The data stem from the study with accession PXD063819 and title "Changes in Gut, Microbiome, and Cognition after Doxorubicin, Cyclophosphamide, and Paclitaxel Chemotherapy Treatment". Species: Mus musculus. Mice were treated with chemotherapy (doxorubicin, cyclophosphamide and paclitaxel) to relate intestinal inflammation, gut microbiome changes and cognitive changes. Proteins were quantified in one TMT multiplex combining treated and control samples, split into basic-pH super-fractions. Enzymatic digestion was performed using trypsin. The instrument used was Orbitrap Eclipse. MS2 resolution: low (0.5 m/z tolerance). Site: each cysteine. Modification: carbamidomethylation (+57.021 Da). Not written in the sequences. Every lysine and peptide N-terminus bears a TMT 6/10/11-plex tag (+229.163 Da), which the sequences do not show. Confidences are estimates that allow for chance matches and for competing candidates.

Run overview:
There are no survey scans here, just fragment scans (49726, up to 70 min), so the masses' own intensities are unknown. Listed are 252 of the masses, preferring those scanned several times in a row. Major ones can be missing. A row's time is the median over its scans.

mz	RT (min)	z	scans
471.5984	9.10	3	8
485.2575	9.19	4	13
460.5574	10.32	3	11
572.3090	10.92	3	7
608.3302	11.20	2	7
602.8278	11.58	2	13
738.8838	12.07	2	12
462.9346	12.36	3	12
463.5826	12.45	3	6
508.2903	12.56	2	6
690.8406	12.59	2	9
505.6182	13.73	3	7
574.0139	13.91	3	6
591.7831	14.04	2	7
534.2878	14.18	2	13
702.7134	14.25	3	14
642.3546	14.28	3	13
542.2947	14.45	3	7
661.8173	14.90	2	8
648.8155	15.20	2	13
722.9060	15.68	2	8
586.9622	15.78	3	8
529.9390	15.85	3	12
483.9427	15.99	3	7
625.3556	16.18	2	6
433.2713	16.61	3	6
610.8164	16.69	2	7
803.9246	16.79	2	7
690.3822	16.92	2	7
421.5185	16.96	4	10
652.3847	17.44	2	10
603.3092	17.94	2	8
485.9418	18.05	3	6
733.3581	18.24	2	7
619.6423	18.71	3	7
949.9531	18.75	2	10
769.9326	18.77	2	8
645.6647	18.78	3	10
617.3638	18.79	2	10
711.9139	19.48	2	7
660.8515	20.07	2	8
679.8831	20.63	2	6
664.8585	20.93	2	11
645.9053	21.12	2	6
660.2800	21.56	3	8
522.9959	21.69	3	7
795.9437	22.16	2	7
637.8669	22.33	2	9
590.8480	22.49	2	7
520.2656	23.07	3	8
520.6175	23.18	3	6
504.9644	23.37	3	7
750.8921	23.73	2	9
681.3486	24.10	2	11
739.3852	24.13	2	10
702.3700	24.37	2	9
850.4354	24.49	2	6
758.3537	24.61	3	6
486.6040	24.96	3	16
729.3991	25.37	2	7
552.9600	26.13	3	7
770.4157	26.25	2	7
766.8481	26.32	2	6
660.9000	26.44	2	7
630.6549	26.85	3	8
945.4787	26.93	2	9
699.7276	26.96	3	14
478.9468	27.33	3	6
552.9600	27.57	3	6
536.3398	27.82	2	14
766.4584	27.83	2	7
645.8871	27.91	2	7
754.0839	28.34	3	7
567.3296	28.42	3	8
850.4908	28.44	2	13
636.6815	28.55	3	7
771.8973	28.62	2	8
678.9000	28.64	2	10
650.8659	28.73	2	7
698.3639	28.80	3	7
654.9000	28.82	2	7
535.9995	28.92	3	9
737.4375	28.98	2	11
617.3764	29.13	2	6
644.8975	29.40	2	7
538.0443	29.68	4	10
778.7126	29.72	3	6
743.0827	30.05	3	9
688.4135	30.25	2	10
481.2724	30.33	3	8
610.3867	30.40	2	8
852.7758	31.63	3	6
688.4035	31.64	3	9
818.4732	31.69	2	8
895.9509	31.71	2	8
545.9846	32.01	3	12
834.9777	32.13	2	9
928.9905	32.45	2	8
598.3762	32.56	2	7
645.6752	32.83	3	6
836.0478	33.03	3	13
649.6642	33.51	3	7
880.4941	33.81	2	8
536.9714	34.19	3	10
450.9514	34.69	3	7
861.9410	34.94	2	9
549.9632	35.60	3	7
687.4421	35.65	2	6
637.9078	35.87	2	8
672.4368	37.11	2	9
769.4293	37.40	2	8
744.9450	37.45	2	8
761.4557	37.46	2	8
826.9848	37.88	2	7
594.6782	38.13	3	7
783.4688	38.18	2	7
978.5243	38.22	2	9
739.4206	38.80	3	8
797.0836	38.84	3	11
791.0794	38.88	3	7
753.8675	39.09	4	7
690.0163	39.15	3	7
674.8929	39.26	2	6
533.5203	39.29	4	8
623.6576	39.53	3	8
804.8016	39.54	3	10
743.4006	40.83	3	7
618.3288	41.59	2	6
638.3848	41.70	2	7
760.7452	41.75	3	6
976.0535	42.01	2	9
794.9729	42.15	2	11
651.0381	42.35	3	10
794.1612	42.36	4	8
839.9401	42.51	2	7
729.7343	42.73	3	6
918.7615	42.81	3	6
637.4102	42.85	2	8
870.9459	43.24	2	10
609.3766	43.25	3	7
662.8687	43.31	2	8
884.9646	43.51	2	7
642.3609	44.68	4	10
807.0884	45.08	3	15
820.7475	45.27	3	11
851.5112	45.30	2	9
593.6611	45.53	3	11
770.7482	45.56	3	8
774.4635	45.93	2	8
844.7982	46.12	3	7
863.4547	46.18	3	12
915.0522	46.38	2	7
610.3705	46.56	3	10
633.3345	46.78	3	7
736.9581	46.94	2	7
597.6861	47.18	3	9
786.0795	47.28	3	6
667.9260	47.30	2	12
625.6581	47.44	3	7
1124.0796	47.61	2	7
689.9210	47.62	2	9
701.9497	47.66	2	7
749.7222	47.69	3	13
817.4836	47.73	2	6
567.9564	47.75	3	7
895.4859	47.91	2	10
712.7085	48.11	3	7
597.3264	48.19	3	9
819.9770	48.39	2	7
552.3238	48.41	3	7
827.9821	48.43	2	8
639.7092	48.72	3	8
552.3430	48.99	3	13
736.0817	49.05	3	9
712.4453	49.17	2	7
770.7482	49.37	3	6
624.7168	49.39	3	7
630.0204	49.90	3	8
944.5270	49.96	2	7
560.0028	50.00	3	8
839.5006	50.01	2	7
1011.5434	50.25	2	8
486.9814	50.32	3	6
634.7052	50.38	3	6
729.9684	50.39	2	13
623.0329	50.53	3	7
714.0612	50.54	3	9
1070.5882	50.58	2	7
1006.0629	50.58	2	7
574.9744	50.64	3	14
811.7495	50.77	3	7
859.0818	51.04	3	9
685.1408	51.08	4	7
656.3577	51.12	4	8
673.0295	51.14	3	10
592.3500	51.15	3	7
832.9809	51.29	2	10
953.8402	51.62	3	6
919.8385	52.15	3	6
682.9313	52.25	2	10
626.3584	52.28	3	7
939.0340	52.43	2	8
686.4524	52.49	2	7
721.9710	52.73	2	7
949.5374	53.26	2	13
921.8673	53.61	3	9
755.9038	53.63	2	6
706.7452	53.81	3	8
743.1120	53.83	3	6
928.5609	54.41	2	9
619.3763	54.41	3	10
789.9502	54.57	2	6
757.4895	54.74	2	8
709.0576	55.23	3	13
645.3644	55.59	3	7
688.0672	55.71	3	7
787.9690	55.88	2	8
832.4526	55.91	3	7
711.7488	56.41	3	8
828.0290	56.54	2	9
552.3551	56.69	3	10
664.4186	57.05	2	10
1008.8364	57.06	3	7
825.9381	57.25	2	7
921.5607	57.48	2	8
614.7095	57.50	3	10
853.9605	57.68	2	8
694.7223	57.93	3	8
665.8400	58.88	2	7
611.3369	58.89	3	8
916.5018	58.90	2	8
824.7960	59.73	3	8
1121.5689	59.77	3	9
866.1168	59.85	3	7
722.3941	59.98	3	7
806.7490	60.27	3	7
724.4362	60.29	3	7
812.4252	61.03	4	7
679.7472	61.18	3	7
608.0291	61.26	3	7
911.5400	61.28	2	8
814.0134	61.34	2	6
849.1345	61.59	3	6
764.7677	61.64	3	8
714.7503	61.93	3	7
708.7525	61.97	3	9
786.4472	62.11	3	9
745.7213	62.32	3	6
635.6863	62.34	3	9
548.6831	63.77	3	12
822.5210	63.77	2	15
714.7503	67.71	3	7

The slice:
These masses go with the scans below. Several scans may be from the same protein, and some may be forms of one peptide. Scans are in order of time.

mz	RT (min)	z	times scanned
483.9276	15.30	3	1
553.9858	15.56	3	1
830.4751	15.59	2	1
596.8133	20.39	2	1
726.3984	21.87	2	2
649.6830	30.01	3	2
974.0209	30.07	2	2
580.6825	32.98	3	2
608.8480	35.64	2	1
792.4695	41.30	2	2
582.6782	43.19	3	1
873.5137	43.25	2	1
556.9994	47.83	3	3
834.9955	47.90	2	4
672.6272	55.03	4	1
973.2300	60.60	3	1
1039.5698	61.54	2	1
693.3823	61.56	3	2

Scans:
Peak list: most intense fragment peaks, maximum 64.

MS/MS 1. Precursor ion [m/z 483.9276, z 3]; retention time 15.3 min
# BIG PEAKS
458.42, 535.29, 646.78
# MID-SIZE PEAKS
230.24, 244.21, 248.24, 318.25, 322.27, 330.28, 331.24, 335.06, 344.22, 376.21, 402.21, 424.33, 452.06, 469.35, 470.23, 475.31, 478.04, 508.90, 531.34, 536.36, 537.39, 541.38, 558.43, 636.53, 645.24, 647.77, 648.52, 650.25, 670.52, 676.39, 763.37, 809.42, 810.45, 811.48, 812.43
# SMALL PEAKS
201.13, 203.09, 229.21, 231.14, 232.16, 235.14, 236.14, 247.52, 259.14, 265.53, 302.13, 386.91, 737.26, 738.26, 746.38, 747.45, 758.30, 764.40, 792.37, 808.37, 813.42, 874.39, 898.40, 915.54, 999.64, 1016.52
Identified fragments: 335.06: y2; 535.29: y4; 650.25: y5; 763.37: y6; 244.21: b2^2+; 344.22: b4^2+; 915.54: b6; 458.42: b6^2+; 1016.52: b7; 508.90: b7^2+; 874.39: y7-H2O; 469.35: b2-H2O; 541.38: b3-NH3; 999.64: b7-NH3; 558.43: b3 or b8^2+; 478.04: precursor-H2O^3+; 536.36: y4 iso1; 764.40: y6 iso1
Proposed sequence: TRAELDTVCR [0.99]

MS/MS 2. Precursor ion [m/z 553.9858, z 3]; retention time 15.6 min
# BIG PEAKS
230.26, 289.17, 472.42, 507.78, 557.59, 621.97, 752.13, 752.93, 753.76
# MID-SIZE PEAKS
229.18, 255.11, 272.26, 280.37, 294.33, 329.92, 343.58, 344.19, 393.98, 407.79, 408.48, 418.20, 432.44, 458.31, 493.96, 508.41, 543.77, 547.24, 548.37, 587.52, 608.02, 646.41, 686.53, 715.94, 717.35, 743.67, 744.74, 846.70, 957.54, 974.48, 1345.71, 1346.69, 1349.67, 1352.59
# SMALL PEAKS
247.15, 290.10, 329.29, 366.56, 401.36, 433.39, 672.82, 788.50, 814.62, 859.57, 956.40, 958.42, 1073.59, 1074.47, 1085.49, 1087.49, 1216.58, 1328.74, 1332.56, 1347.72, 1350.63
Identified fragments: 289.17: y2; 418.20: y3; 547.24: y4; 646.41: y5; 717.35: y6; 974.48: y8; 1073.59: y9; 587.52: b1; 294.33: b1^2+; 814.62: b3; 407.79: b3^2+; 472.42: b4^2+; 507.78: b5^2+; 557.59: b6^2+; 621.97: b7^2+; 743.67: b9^2+; 956.40: y8-H2O; 686.53: b2 or b8^2+; 1074.47: y9 iso1
Proposed sequence: KVQEAVEENR [0.99]

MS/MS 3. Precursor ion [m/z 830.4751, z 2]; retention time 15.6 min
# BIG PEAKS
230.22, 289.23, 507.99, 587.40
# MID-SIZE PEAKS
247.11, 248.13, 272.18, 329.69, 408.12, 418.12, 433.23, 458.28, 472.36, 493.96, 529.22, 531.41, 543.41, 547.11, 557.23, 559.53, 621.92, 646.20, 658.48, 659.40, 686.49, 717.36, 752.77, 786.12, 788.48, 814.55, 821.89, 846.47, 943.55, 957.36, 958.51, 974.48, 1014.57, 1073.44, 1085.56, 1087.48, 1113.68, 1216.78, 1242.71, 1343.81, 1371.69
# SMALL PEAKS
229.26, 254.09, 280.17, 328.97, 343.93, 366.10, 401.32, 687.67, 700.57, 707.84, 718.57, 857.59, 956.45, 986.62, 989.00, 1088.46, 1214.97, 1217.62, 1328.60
The same neutral mass as scan 2, in a different charge state and at about the same time. Recurring here: scan 2's b7^2+, y2, y3, y4, y5, y6, y8 and y9.
Identified fragments: 289.23: y2; 418.12: y3; 547.11: y4; 646.20: y5; 717.36: y6; 846.47: y7; 974.48: y8; 1073.44: y9; 587.40: b1; 686.49: b2; 814.55: b3; 943.55: b4; 1014.57: b5; 507.99: b5^2+; 1113.68: b6; 1242.71: b7; 621.92: b7^2+; 1371.69: b8; 529.22: y4-H2O; 956.45: y8-H2O; 957.36: y8-NH3; 559.53: a1; 658.48: a2; 986.62: a5; 1343.81: a8; 687.67: b2 iso1
Proposed sequence: KVQEAVEENR [0.99]

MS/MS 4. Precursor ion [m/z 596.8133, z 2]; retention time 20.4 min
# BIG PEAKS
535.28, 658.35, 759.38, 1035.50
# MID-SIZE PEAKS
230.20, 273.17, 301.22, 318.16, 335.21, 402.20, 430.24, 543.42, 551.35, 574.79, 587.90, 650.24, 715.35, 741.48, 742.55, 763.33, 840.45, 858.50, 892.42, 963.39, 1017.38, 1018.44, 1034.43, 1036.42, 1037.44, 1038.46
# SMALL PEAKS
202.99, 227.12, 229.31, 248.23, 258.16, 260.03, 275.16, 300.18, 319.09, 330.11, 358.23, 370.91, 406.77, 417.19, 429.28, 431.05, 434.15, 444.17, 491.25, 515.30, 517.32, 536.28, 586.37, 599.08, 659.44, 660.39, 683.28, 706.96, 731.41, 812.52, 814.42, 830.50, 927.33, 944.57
Against scan 1, this peptide measures about 257.15 Da lighter. Shared peaks include that scan's y2, y4, y5 and y6. Moved by the same mass: scan 1's b6 to 658.35 (b4 here), b7 to 759.38 (b5 here).
Identified fragments: 335.21: y2; 434.15: y3; 535.28: y4; 650.24: y5; 763.33: y6; 892.42: y7; 301.22: b1; 430.24: b2; 543.42: b3; 658.35: b4; 759.38: b5; 858.50: b6; 318.16: y2-NH3; 417.19: y3-NH3; 517.32: y4-H2O; 741.48: b5-H2O; 840.45: b6-H2O; 273.17: a1; 402.20: a2; 515.30: a3; 731.41: a5; 830.50: a6; 587.90: precursor-H2O^2+; 431.05: b2 iso1; 536.28: y4 iso1; 659.44: b4 iso1; 742.55: b5-H2O iso1
Proposed sequence: AELDTVCR [0.99]

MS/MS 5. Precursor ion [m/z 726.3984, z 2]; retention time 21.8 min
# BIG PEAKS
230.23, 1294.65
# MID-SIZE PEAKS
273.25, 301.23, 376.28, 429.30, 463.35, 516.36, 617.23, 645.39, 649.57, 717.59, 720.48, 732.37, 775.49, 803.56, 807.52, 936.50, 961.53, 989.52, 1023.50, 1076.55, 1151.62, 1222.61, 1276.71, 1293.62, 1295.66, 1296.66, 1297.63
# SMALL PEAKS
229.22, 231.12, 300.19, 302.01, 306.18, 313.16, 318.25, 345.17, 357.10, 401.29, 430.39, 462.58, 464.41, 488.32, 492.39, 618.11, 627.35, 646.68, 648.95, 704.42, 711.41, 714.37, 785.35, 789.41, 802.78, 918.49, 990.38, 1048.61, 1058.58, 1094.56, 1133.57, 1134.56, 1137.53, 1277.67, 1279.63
Identified fragments: 376.28: y1; 463.35: y2; 649.57: y3; 720.48: y4; 807.52: y5; 936.50: y6; 1023.50: y7; 1151.62: y8; 301.23: b1; 429.30: b2; 516.36: b3; 645.39: b4; 732.37: b5; 803.56: b6; 989.52: b7; 1076.55: b8; 789.41: y5-H2O; 918.49: y6-H2O; 1133.57: y8-H2O; 1134.56: y8-NH3; 627.35: b4-H2O; 714.37: b5-H2O; 785.35: b6-H2O; 1058.58: b8-H2O; 273.25: a1; 401.29: a2; 488.32: a3; 704.42: a5; 775.49: a6; 961.53: a7; 1048.61: a8; 717.59: precursor-H2O^2+; 430.39: b2 iso1; 464.41: y2 iso1; 990.38: b7 iso1
Proposed sequence: AQSESAWSK [0.99]

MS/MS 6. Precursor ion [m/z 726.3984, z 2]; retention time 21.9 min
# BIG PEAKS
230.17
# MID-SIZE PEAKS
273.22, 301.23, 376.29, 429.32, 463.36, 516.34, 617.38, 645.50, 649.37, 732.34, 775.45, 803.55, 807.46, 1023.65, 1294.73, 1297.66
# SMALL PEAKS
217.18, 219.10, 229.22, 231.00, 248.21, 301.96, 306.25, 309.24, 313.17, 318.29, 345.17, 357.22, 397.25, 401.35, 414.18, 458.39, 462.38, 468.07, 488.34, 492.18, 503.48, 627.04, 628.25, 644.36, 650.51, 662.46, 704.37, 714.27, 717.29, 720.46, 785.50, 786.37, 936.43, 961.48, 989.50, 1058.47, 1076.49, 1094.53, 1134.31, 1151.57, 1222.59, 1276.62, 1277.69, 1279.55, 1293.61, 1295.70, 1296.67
Same precursor as scan 5 and at about the same time. Shared peaks include that scan's y1, y2, y3, y4, y5, y6, y7 and y8.
Identified fragments: 376.29: y1; 463.36: y2; 649.37: y3; 720.46: y4; 807.46: y5; 936.43: y6; 1023.65: y7; 1151.57: y8; 301.23: b1; 429.32: b2; 516.34: b3; 645.50: b4; 732.34: b5; 803.55: b6; 989.50: b7; 1076.49: b8; 785.50: b6-H2O; 1058.47: b8-H2O; 273.22: a1; 401.35: a2; 488.34: a3; 617.38: a4; 704.37: a5; 775.45: a6; 961.48: a7; 650.51: y3 iso1
Proposed sequence: AQSESAWSK [0.99]

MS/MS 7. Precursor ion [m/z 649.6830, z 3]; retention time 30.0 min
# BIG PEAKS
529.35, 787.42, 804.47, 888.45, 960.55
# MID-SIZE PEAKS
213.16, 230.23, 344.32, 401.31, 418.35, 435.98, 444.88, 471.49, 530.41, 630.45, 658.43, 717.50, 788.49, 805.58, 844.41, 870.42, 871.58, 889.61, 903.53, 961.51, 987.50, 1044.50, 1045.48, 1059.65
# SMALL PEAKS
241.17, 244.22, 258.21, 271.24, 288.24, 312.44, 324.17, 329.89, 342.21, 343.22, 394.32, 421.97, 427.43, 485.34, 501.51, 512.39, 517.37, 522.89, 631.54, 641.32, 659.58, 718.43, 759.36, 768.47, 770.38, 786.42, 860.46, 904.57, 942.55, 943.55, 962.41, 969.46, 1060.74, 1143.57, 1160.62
Identified fragments: 288.24: y2; 630.45: y5; 717.50: y6; 804.47: y7; 903.53: y8; 960.55: y9; 1059.65: y10; 1160.62: y11; 344.32: b1; 658.43: b4; 787.42: b5; 888.45: b6; 444.88: b6^2+; 987.50: b7; 1044.50: b8; 522.89: b8^2+; 1143.57: b9; 271.24: y2-NH3; 786.42: y7-H2O; 942.55: y9-H2O; 641.32: b4-NH3; 770.38: b5-NH3; 870.42: b6-H2O; 969.46: b7-H2O; 759.36: a5; 860.46: a6; 401.31: y3 or b2; 529.35: y4 or b3; 631.54: y5 iso1; 718.43: y6 iso1; 788.49: b5 iso1; 805.58: y7 iso1; 871.58: b6-H2O iso1; 889.61: b6 iso1; 904.57: y8 iso1; 961.51: y9 iso1; 1045.48: b8 iso1; 1060.74: y10 iso1
Proposed sequence: NGQEETVGVSSTQLIR [0.99]

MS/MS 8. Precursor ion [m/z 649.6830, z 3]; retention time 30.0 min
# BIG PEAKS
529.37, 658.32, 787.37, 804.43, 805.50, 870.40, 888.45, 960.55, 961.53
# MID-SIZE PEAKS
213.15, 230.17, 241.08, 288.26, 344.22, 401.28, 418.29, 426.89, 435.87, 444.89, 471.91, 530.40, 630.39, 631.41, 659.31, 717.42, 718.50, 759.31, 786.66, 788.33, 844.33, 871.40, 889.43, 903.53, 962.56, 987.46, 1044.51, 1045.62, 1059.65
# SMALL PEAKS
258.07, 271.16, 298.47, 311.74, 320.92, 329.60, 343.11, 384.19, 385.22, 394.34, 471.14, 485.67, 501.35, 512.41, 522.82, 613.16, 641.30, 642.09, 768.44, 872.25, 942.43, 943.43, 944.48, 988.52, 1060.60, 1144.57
Same precursor as scan 7 and at about the same time. The peaks in common include that scan's b8^2+, y2, y5, y6, y7, y8, y9 and y10.
Identified fragments: 288.26: y2; 529.37: y4; 630.39: y5; 717.42: y6; 804.43: y7; 903.53: y8; 960.55: y9; 1059.65: y10; 344.22: b1; 658.32: b4; 787.37: b5; 888.45: b6; 444.89: b6^2+; 987.46: b7; 1044.51: b8; 522.82: b8^2+; 271.16: y2-NH3; 471.91: y9-H2O^2+; 641.30: b4-NH3; 870.40: b6-H2O; 501.35: a3; 401.28: y3 or b2; 631.41: y5 iso1; 788.33: b5 iso1; 805.50: y7 iso1; 889.43: b6 iso1; 961.53: y9 iso1; 988.52: b7 iso1; 1045.62: b8 iso1; 1060.60: y10 iso1
Proposed sequence: NGQEETVGVSSTQLIR [0.99]

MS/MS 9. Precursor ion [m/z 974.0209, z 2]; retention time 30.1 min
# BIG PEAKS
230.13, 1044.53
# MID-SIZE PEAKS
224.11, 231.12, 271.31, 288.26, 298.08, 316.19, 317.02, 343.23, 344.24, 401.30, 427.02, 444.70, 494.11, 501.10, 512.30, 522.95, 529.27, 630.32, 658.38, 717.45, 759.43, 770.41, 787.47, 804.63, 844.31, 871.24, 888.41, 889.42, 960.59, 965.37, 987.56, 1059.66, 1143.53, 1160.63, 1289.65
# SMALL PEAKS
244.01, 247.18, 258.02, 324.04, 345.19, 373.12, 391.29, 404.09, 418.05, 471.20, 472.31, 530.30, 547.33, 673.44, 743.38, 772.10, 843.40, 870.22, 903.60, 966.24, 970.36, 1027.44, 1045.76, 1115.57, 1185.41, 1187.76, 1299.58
Same neutral mass as scan 7, at another charge and at about the same time. Shared peaks include scan 7's b9, y2, y5, y6, y8, y9, y10 and y11.
Identified fragments: 288.26: y2; 630.32: y5; 717.45: y6; 903.60: y8; 960.59: y9; 1059.66: y10; 1160.63: y11; 1289.65: y12; 344.24: b1; 658.38: b4; 787.47: b5; 888.41: b6; 987.56: b7; 1044.53: b8; 1143.53: b9; 770.41: b5-NH3; 970.36: b7-NH3; 1027.44: b8-NH3; 1299.58: b11-H2O; 316.19: a1; 373.12: a2; 759.43: a5; 1115.57: a9; 401.30: y3 or b2; 512.30: b3-NH3 or y4-NH3; 529.27: b3 or y4; 965.37: precursor-H2O^2+; 889.42: b6 iso1
Proposed sequence: NGQEETVGVSSTQLIR [0.99]

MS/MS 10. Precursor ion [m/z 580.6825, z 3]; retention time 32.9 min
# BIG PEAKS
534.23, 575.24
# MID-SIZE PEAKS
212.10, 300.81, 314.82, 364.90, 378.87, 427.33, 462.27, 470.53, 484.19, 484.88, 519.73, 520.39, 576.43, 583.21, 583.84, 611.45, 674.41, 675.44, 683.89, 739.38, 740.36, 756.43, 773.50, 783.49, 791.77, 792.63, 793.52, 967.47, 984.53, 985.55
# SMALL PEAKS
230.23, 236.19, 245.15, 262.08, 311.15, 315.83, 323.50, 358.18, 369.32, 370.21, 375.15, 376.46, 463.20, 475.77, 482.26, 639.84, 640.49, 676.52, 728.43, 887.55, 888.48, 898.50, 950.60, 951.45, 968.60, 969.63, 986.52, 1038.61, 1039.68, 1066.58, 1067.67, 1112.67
Identified fragments: 262.08: y2; 375.15: y3; 462.27: y4; 575.24: y5; 674.41: y6; 773.50: y7; 887.55: y8; 984.53: y9; 1112.67: y10; 314.82: b3^2+; 756.43: b4; 427.33: b5^2+; 967.47: b6; 484.19: b6^2+; 1066.58: b7; 534.23: b7^2+; 583.21: b8^2+; 639.84: b9^2+; 683.89: b10^2+; 783.49: b12^2+; 245.15: y2-NH3; 482.26: b2-NH3; 611.45: b3-NH3; 739.38: b4-NH3; 950.60: b6-NH3; 728.43: a4; 378.87: b4^2+ or y7-NH3^2+; 475.77: b6-NH3^2+ or b6-H2O^2+; 463.20: y4 iso1; 576.43: y5 iso1; 740.36: b4-NH3 iso1; 968.60: b6 iso1
Proposed sequence: RLEQPNVVISLSR [0.99]

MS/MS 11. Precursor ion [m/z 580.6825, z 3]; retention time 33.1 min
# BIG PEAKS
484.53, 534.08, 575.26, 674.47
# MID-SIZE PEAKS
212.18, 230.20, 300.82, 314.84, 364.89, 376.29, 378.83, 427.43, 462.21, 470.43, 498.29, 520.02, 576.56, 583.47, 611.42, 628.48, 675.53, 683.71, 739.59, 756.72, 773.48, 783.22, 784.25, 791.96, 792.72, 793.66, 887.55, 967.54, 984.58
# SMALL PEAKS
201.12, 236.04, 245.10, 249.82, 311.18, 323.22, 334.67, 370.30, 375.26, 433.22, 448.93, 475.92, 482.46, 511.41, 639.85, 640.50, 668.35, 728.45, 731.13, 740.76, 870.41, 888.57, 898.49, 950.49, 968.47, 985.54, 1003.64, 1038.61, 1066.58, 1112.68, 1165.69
Same precursor as scan 10 and at about the same time. The peaks in common include scan 10's y3, y4, y5, y6, y7, y8, y9 and y10.
Identified fragments: 375.26: y3; 462.21: y4; 575.26: y5; 674.47: y6; 773.48: y7; 887.55: y8; 984.58: y9; 1112.68: y10; 628.48: b3; 314.84: b3^2+; 427.43: b5^2+; 967.54: b6; 484.53: b6^2+; 1066.58: b7; 534.08: b7^2+; 1165.69: b8; 583.47: b8^2+; 639.85: b9^2+; 683.71: b10^2+; 245.10: y2-NH3; 611.42: b3-NH3; 950.49: b6-NH3; 731.13: b11-H2O^2+; 728.45: a4; 378.83: b4^2+ or y7-NH3^2+; 675.53: y6 iso1; 888.57: y8 iso1; 968.47: b6 iso1; 985.54: y9 iso1
Proposed sequence: RLEQPNVVISLSR [0.99]

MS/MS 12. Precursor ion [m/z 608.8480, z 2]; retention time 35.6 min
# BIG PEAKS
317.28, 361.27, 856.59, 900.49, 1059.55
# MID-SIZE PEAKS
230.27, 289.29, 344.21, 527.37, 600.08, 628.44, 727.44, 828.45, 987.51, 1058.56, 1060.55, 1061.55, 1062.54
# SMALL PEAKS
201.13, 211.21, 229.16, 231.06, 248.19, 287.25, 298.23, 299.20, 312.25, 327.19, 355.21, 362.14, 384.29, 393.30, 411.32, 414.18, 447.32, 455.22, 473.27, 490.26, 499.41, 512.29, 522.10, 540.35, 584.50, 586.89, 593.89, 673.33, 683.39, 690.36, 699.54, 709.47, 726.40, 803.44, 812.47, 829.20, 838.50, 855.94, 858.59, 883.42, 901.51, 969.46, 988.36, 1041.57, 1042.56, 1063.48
Identified fragments: 361.27: y2; 490.26: y3; 690.36: y5; 803.44: y6; 900.49: y7; 317.28: b1; 527.37: b3; 628.44: b4; 727.44: b5; 856.59: b6; 1042.56: b7; 344.21: y2-NH3; 473.27: y3-NH3; 673.33: y5-NH3; 883.42: y7-NH3; 709.47: b5-H2O; 838.50: b6-H2O; 289.29: a1; 499.41: a3; 600.08: precursor-H2O^2+; 362.14: y2 iso1; 901.51: y7 iso1
Proposed sequence: SPITVEWR [0.99]

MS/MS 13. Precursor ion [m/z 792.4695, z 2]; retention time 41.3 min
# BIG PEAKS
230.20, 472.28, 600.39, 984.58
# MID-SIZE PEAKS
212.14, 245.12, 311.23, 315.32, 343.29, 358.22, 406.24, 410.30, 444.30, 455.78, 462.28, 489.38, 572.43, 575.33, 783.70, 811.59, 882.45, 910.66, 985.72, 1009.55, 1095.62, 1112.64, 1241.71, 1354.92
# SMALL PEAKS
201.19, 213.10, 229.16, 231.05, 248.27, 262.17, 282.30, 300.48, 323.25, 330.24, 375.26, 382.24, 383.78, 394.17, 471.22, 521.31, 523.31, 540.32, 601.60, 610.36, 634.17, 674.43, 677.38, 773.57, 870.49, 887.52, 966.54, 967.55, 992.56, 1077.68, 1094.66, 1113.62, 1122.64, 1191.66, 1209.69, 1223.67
Relative to scan 10, this peptide measures about 156.10 Da lighter. Shared peaks include that scan's y3, y4, y5, y6, y7, y8, y9 and y10. Moved by the same mass: scan 10's b4 to 600.39 (b3 here), b6 to 811.59 (b5 here), b7 to 910.66 (b6 here).
Identified fragments: 262.17: y2; 375.26: y3; 462.28: y4; 575.33: y5; 674.43: y6; 773.57: y7; 887.52: y8; 984.58: y9; 1112.64: y10; 1241.71: y11; 343.29: b1; 472.28: b2; 600.39: b3; 811.59: b5; 910.66: b6; 1009.55: b7; 1122.64: b8; 1209.69: b9; 245.12: y2-NH3; 358.22: y3-NH3; 870.49: y8-NH3; 966.54: y9-H2O; 1095.62: y10-NH3; 1223.67: y11-H2O; 992.56: b7-NH3; 1191.66: b9-H2O; 315.32: a1; 572.43: a3; 444.30: a2 or y4-H2O; 783.70: precursor-H2O^2+; 985.72: y9 iso1; 1113.62: y10 iso1
Proposed sequence: LEQPNVVISLSR [0.99]

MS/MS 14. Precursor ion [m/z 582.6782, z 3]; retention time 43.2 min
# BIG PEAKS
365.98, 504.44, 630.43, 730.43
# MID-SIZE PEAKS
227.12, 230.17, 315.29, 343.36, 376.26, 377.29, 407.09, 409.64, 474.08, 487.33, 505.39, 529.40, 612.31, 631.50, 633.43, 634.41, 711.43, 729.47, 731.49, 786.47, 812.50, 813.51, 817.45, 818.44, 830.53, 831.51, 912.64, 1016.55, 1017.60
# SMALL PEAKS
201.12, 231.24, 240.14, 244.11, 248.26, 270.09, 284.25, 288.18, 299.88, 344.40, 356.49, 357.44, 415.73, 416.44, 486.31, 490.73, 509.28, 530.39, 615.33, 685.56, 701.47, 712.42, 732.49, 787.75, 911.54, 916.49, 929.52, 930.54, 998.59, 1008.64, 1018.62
Identified fragments: 376.26: y1; 504.44: y2; 633.43: y3; 730.43: y4; 365.98: y4^2+; 817.45: y5; 409.64: y5^2+; 916.49: y6; 1017.60: y7; 343.36: b1; 529.40: b2; 630.43: b3; 729.47: b4; 830.53: b5; 415.73: b5^2+; 929.52: b6; 1016.55: b7; 486.31: y2-H2O; 487.33: y2-NH3; 615.33: y3-H2O; 612.31: b3-H2O; 711.43: b4-H2O; 812.50: b5-H2O; 998.59: b7-H2O; 315.29: a1; 701.47: a4; 377.29: y1 iso1; 505.39: y2 iso1; 530.39: b2 iso1; 631.50: b3 iso1; 634.41: y3 iso1; 731.49: y4 iso1; 813.51: b5-H2O iso1; 818.44: y5 iso1; 831.51: b5 iso1; 930.54: b6 iso1; 1018.62: y7 iso1
Proposed sequence: IWTVTVSPEQK [0.99]

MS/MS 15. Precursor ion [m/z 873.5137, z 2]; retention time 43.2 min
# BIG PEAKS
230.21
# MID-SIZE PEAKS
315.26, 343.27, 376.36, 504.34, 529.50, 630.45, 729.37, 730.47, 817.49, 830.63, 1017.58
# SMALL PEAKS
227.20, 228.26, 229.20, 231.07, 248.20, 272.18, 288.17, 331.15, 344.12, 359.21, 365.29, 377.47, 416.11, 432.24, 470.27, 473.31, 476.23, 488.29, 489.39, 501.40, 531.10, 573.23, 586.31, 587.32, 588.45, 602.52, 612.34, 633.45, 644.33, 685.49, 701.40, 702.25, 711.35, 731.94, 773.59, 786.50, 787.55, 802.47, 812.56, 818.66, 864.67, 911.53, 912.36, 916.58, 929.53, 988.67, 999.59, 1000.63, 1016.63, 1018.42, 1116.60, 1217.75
Same neutral mass as scan 14, at another charge and at about the same time. The peaks in common include that scan's b7, y1, y2, y3, y4, y5, y6 and y7.
Identified fragments: 376.36: y1; 504.34: y2; 633.45: y3; 730.47: y4; 817.49: y5; 916.58: y6; 1017.58: y7; 1116.60: y8; 1217.75: y9; 343.27: b1; 529.50: b2; 630.45: b3; 729.37: b4; 830.63: b5; 929.53: b6; 1016.63: b7; 359.21: y1-NH3; 612.34: b3-H2O; 812.56: b5-H2O; 911.53: b6-H2O; 315.26: a1; 501.40: a2; 602.52: a3; 701.40: a4; 988.67: a7; 377.47: y1 iso1; 818.66: y5 iso1; 912.36: b6-H2O iso1; 1018.42: y7 iso1
Proposed sequence: IWTVTVSPEQK [0.99]

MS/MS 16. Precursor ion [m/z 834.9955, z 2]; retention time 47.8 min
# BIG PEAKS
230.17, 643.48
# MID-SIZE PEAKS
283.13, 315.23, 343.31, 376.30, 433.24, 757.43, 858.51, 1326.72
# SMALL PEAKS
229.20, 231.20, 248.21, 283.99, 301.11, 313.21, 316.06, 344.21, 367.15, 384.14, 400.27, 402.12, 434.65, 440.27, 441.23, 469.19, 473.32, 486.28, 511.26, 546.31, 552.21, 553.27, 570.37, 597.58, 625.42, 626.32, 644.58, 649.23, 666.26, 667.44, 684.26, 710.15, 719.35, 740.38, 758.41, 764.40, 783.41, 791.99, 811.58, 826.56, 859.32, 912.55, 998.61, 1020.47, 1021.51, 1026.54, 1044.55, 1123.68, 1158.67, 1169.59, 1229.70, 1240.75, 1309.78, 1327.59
Identified fragments: 376.30: y1; 433.24: y2; 546.31: y3; 643.48: y4; 757.43: y5; 858.51: y6; 1044.55: y7; 1158.67: y8; 1229.70: y9; 1326.72: y10; 343.31: b1; 440.27: b2; 511.26: b3; 625.42: b4; 811.58: b5; 912.55: b6; 1123.68: b8; 740.38: y5-NH3; 1309.78: y10-NH3; 315.23: a1; 644.58: y4 iso1; 758.41: y5 iso1; 859.32: y6 iso1; 1327.59: y10 iso1
Proposed sequence: IPANWTNPLGK [0.99]

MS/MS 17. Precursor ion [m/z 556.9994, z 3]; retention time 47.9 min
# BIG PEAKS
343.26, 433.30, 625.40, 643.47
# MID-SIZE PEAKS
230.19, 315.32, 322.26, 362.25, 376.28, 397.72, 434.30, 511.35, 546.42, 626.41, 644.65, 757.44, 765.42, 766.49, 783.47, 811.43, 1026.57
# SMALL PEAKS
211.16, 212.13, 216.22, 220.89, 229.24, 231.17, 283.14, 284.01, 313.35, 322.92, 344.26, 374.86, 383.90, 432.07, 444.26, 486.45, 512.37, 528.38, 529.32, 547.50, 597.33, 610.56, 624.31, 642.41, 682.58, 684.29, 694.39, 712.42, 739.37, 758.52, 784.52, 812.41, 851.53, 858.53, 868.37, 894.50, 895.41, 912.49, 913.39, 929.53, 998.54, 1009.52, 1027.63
Same neutral mass as scan 16, in a different charge state and at about the same time. Recurring here: scan 16's b5, b6, y1, y2, y3, y4, y5 and y6.
Identified fragments: 376.28: y1; 433.30: y2; 546.42: y3; 643.47: y4; 322.26: y4^2+; 757.44: y5; 858.53: y6; 343.26: b1; 511.35: b3; 625.40: b4; 811.43: b5; 912.49: b6; 1026.57: b7; 528.38: y3-H2O; 894.50: b6-H2O; 1009.52: b7-NH3; 315.32: a1; 397.72: b5-H2O^2+ or b5-NH3^2+; 434.30: y2 iso1; 512.37: b3 iso1; 547.50: y3 iso1; 644.65: y4 iso1; 758.52: y5 iso1; 812.41: b5 iso1; 913.39: b6 iso1; 1027.63: b7 iso1
Proposed sequence: IPANWTNPLGK [0.99]

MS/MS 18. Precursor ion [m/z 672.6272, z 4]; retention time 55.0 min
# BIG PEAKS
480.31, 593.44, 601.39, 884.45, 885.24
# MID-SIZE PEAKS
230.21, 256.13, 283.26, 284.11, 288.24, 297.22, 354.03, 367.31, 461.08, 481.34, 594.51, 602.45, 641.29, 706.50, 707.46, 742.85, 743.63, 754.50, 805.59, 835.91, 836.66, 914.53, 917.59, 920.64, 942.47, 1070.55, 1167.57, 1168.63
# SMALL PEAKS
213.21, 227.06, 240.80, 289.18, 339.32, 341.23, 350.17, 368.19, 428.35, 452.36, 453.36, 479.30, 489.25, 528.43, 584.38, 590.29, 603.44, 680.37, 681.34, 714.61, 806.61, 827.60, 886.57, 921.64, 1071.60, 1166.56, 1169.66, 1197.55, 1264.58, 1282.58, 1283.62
Identified fragments: 288.24: y2; 601.39: y5; 914.53: y8; 1070.55: y9; 641.29: y11^2+; 714.61: y12^2+; 742.85: y13^2+; 835.91: y14^2+; 884.45: y15^2+; 942.47: y16^2+; 367.31: b1; 480.31: b2; 240.80: b2^2+; 593.44: b3; 297.22: b3^2+; 706.50: b4; 354.03: b4^2+; 805.59: b5; 920.64: b6; 461.08: b6^2+; 339.32: a1; 452.36: a2; 368.19: b1 iso1; 481.34: b2 iso1; 594.51: b3 iso1; 707.46: b4 iso1; 806.61: b5 iso1; 921.64: b6 iso1; 1071.60: y9 iso1
Proposed sequence: HLILVDPWGFPLRPTDPSEIR [0.99]

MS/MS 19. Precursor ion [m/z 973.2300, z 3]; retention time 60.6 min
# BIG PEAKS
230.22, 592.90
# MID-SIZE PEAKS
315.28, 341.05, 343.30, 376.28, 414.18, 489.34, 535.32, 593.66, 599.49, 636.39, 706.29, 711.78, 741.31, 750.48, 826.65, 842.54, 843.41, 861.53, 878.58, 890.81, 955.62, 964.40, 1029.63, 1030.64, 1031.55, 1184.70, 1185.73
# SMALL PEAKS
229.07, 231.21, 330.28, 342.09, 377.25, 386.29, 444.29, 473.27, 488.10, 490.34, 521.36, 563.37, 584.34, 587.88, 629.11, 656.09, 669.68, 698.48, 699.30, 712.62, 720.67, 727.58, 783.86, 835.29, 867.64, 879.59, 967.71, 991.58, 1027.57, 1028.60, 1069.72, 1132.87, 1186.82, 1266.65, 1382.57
Identified fragments: 376.28: y1; 489.34: y2; 636.39: y3; 750.48: y4; 878.58: y5; 991.58: y6; 1266.65: y8; 867.64: y13^2+; 343.30: b1; 414.18: b2; 599.49: b4; 1069.72: b6; 535.32: b6^2+; 1184.70: b7; 592.90: b7^2+; 720.67: b10^2+; 826.65: b12^2+; 890.81: b13^2+; 964.40: b14^2+; 861.53: y5-NH3; 315.28: a1; 386.29: a2; 377.25: y1 iso1; 490.34: y2 iso1; 1185.73: b7 iso1
Proposed sequence: IAGQLKDPGTPDQFLQNFLK [0.99]

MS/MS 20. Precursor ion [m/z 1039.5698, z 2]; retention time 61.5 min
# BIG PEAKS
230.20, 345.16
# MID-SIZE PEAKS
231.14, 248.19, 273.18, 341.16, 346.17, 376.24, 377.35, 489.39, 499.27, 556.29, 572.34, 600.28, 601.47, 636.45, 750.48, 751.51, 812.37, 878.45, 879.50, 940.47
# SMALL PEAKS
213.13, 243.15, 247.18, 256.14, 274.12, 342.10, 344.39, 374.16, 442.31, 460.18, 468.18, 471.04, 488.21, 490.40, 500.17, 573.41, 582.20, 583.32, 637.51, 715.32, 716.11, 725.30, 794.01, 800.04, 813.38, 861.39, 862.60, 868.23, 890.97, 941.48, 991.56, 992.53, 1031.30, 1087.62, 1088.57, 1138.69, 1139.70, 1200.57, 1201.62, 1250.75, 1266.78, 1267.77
Compared with scan 19, this peptide measures about 839.54 Da lighter. Recurring here: that scan's y1, y2, y3, y4, y5, y6 and y8. Shifted by that mass: that scan's b7 to 345.16 (b1 here).
Identified fragments: 376.24: y1; 489.39: y2; 636.45: y3; 750.48: y4; 878.45: y5; 991.56: y6; 1138.69: y7; 1266.78: y8; 345.16: b1; 442.31: b2; 499.27: b3; 600.28: b4; 812.37: b6; 940.47: b7; 1087.62: b8; 1200.57: b9; 861.39: y5-NH3; 582.20: b4-H2O; 572.34: a4; 377.35: y1 iso1; 490.40: y2 iso1; 500.17: b3 iso1; 813.38: b6 iso1; 941.48: b7 iso1
Proposed sequence: DPGTPDQFLQNFLK [0.99]

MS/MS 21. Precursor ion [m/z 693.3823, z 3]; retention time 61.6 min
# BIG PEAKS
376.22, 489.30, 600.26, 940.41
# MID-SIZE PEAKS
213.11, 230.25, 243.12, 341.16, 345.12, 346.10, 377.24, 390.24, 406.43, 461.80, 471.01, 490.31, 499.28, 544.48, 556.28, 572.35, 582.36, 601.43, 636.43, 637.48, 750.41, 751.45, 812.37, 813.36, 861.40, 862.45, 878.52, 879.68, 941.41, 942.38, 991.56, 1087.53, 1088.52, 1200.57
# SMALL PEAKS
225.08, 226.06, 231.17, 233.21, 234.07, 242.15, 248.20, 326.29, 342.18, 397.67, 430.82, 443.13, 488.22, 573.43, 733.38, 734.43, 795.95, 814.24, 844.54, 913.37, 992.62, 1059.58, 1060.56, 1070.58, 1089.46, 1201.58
The same neutral mass as scan 20, in a different charge state and at about the same time. Recurring here: that scan's b8, b9, y1, y2, y3, y4, y5 and y6.
Identified fragments: 376.22: y1; 489.30: y2; 636.43: y3; 750.41: y4; 878.52: y5; 991.56: y6; 345.12: b1; 499.28: b3; 600.26: b4; 812.37: b6; 940.41: b7; 471.01: b7^2+; 1087.53: b8; 544.48: b8^2+; 1200.57: b9; 733.38: y4-NH3; 861.40: y5-NH3; 461.80: b7-H2O^2+; 377.24: y1 iso1; 490.31: y2 iso1; 601.43: b4 iso1; 637.48: y3 iso1; 734.43: y4-NH3 iso1; 751.45: y4 iso1; 813.36: b6 iso1; 862.45: y5-NH3 iso1; 879.68: y5 iso1; 941.41: b7 iso1; 992.62: y6 iso1; 1088.52: b8 iso1; 1201.58: b9 iso1
Proposed sequence: DPGTPDQFLQNFLK [0.99]

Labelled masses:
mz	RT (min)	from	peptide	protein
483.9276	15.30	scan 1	TRAELDTVCR	H2-Ab1 (or a close relative)
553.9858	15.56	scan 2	KVQEAVEENR	Gk
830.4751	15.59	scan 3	KVQEAVEENR	Gk
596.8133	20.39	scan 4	AELDTVCR	H2-Ab1 (or a close relative)
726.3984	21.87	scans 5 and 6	AQSESAWSK	H2-Ab1
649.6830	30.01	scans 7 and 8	NGQEETVGVSSTQLIR	H2-Ab1 (or a close relative)
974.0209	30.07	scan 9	NGQEETVGVSSTQLIR	H2-Ab1 (or a close relative)
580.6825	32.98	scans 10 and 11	RLEQPNVVISLSR	H2-Ab1 (or a close relative)
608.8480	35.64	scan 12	SPITVEWR	H2-Ab1 (or a close relative)
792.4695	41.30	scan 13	LEQPNVVISLSR	H2-Ab1 (or a close relative)
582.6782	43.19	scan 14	IWTVTVSPEQK	Abhd4
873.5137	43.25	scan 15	IWTVTVSPEQK	Abhd4
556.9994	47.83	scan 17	IPANWTNPLGK	Tpp2
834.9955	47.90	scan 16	IPANWTNPLGK	Tpp2
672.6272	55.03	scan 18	HLILVDPWGFPLRPTDPSEIR	Abhd4
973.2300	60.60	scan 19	IAGQLKDPGTPDQFLQNFLK	Sult2b1
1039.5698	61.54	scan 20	DPGTPDQFLQNFLK	Sult2b1
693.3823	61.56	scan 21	DPGTPDQFLQNFLK	Sult2b1

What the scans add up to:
- Scans 1, 4, 5, 6, 7, 8, 9, 10, 11, 12 and 13: 7 peptides of H-2 class II histocompatibility antigen, A beta chain (H2-Ab1, P14483). These scans cover residues 98-107, 121-133, 162-177 and 210-226 of its 265 residues. 6 of the peptides could also come from a close relative.
- Scans 14, 15 and 18: 2 peptides of (Lyso)-N-acylphosphatidylethanolamine lipase (Abhd4, Q8VD66). These scans cover residues 56-66 and 165-185 of its 342 residues.
- Scans 19, 20 and 21: 2 peptides of Sulfotransferase 2B1 (Sult2b1, O35400). These scans cover residues 159-178 of its 338 residues.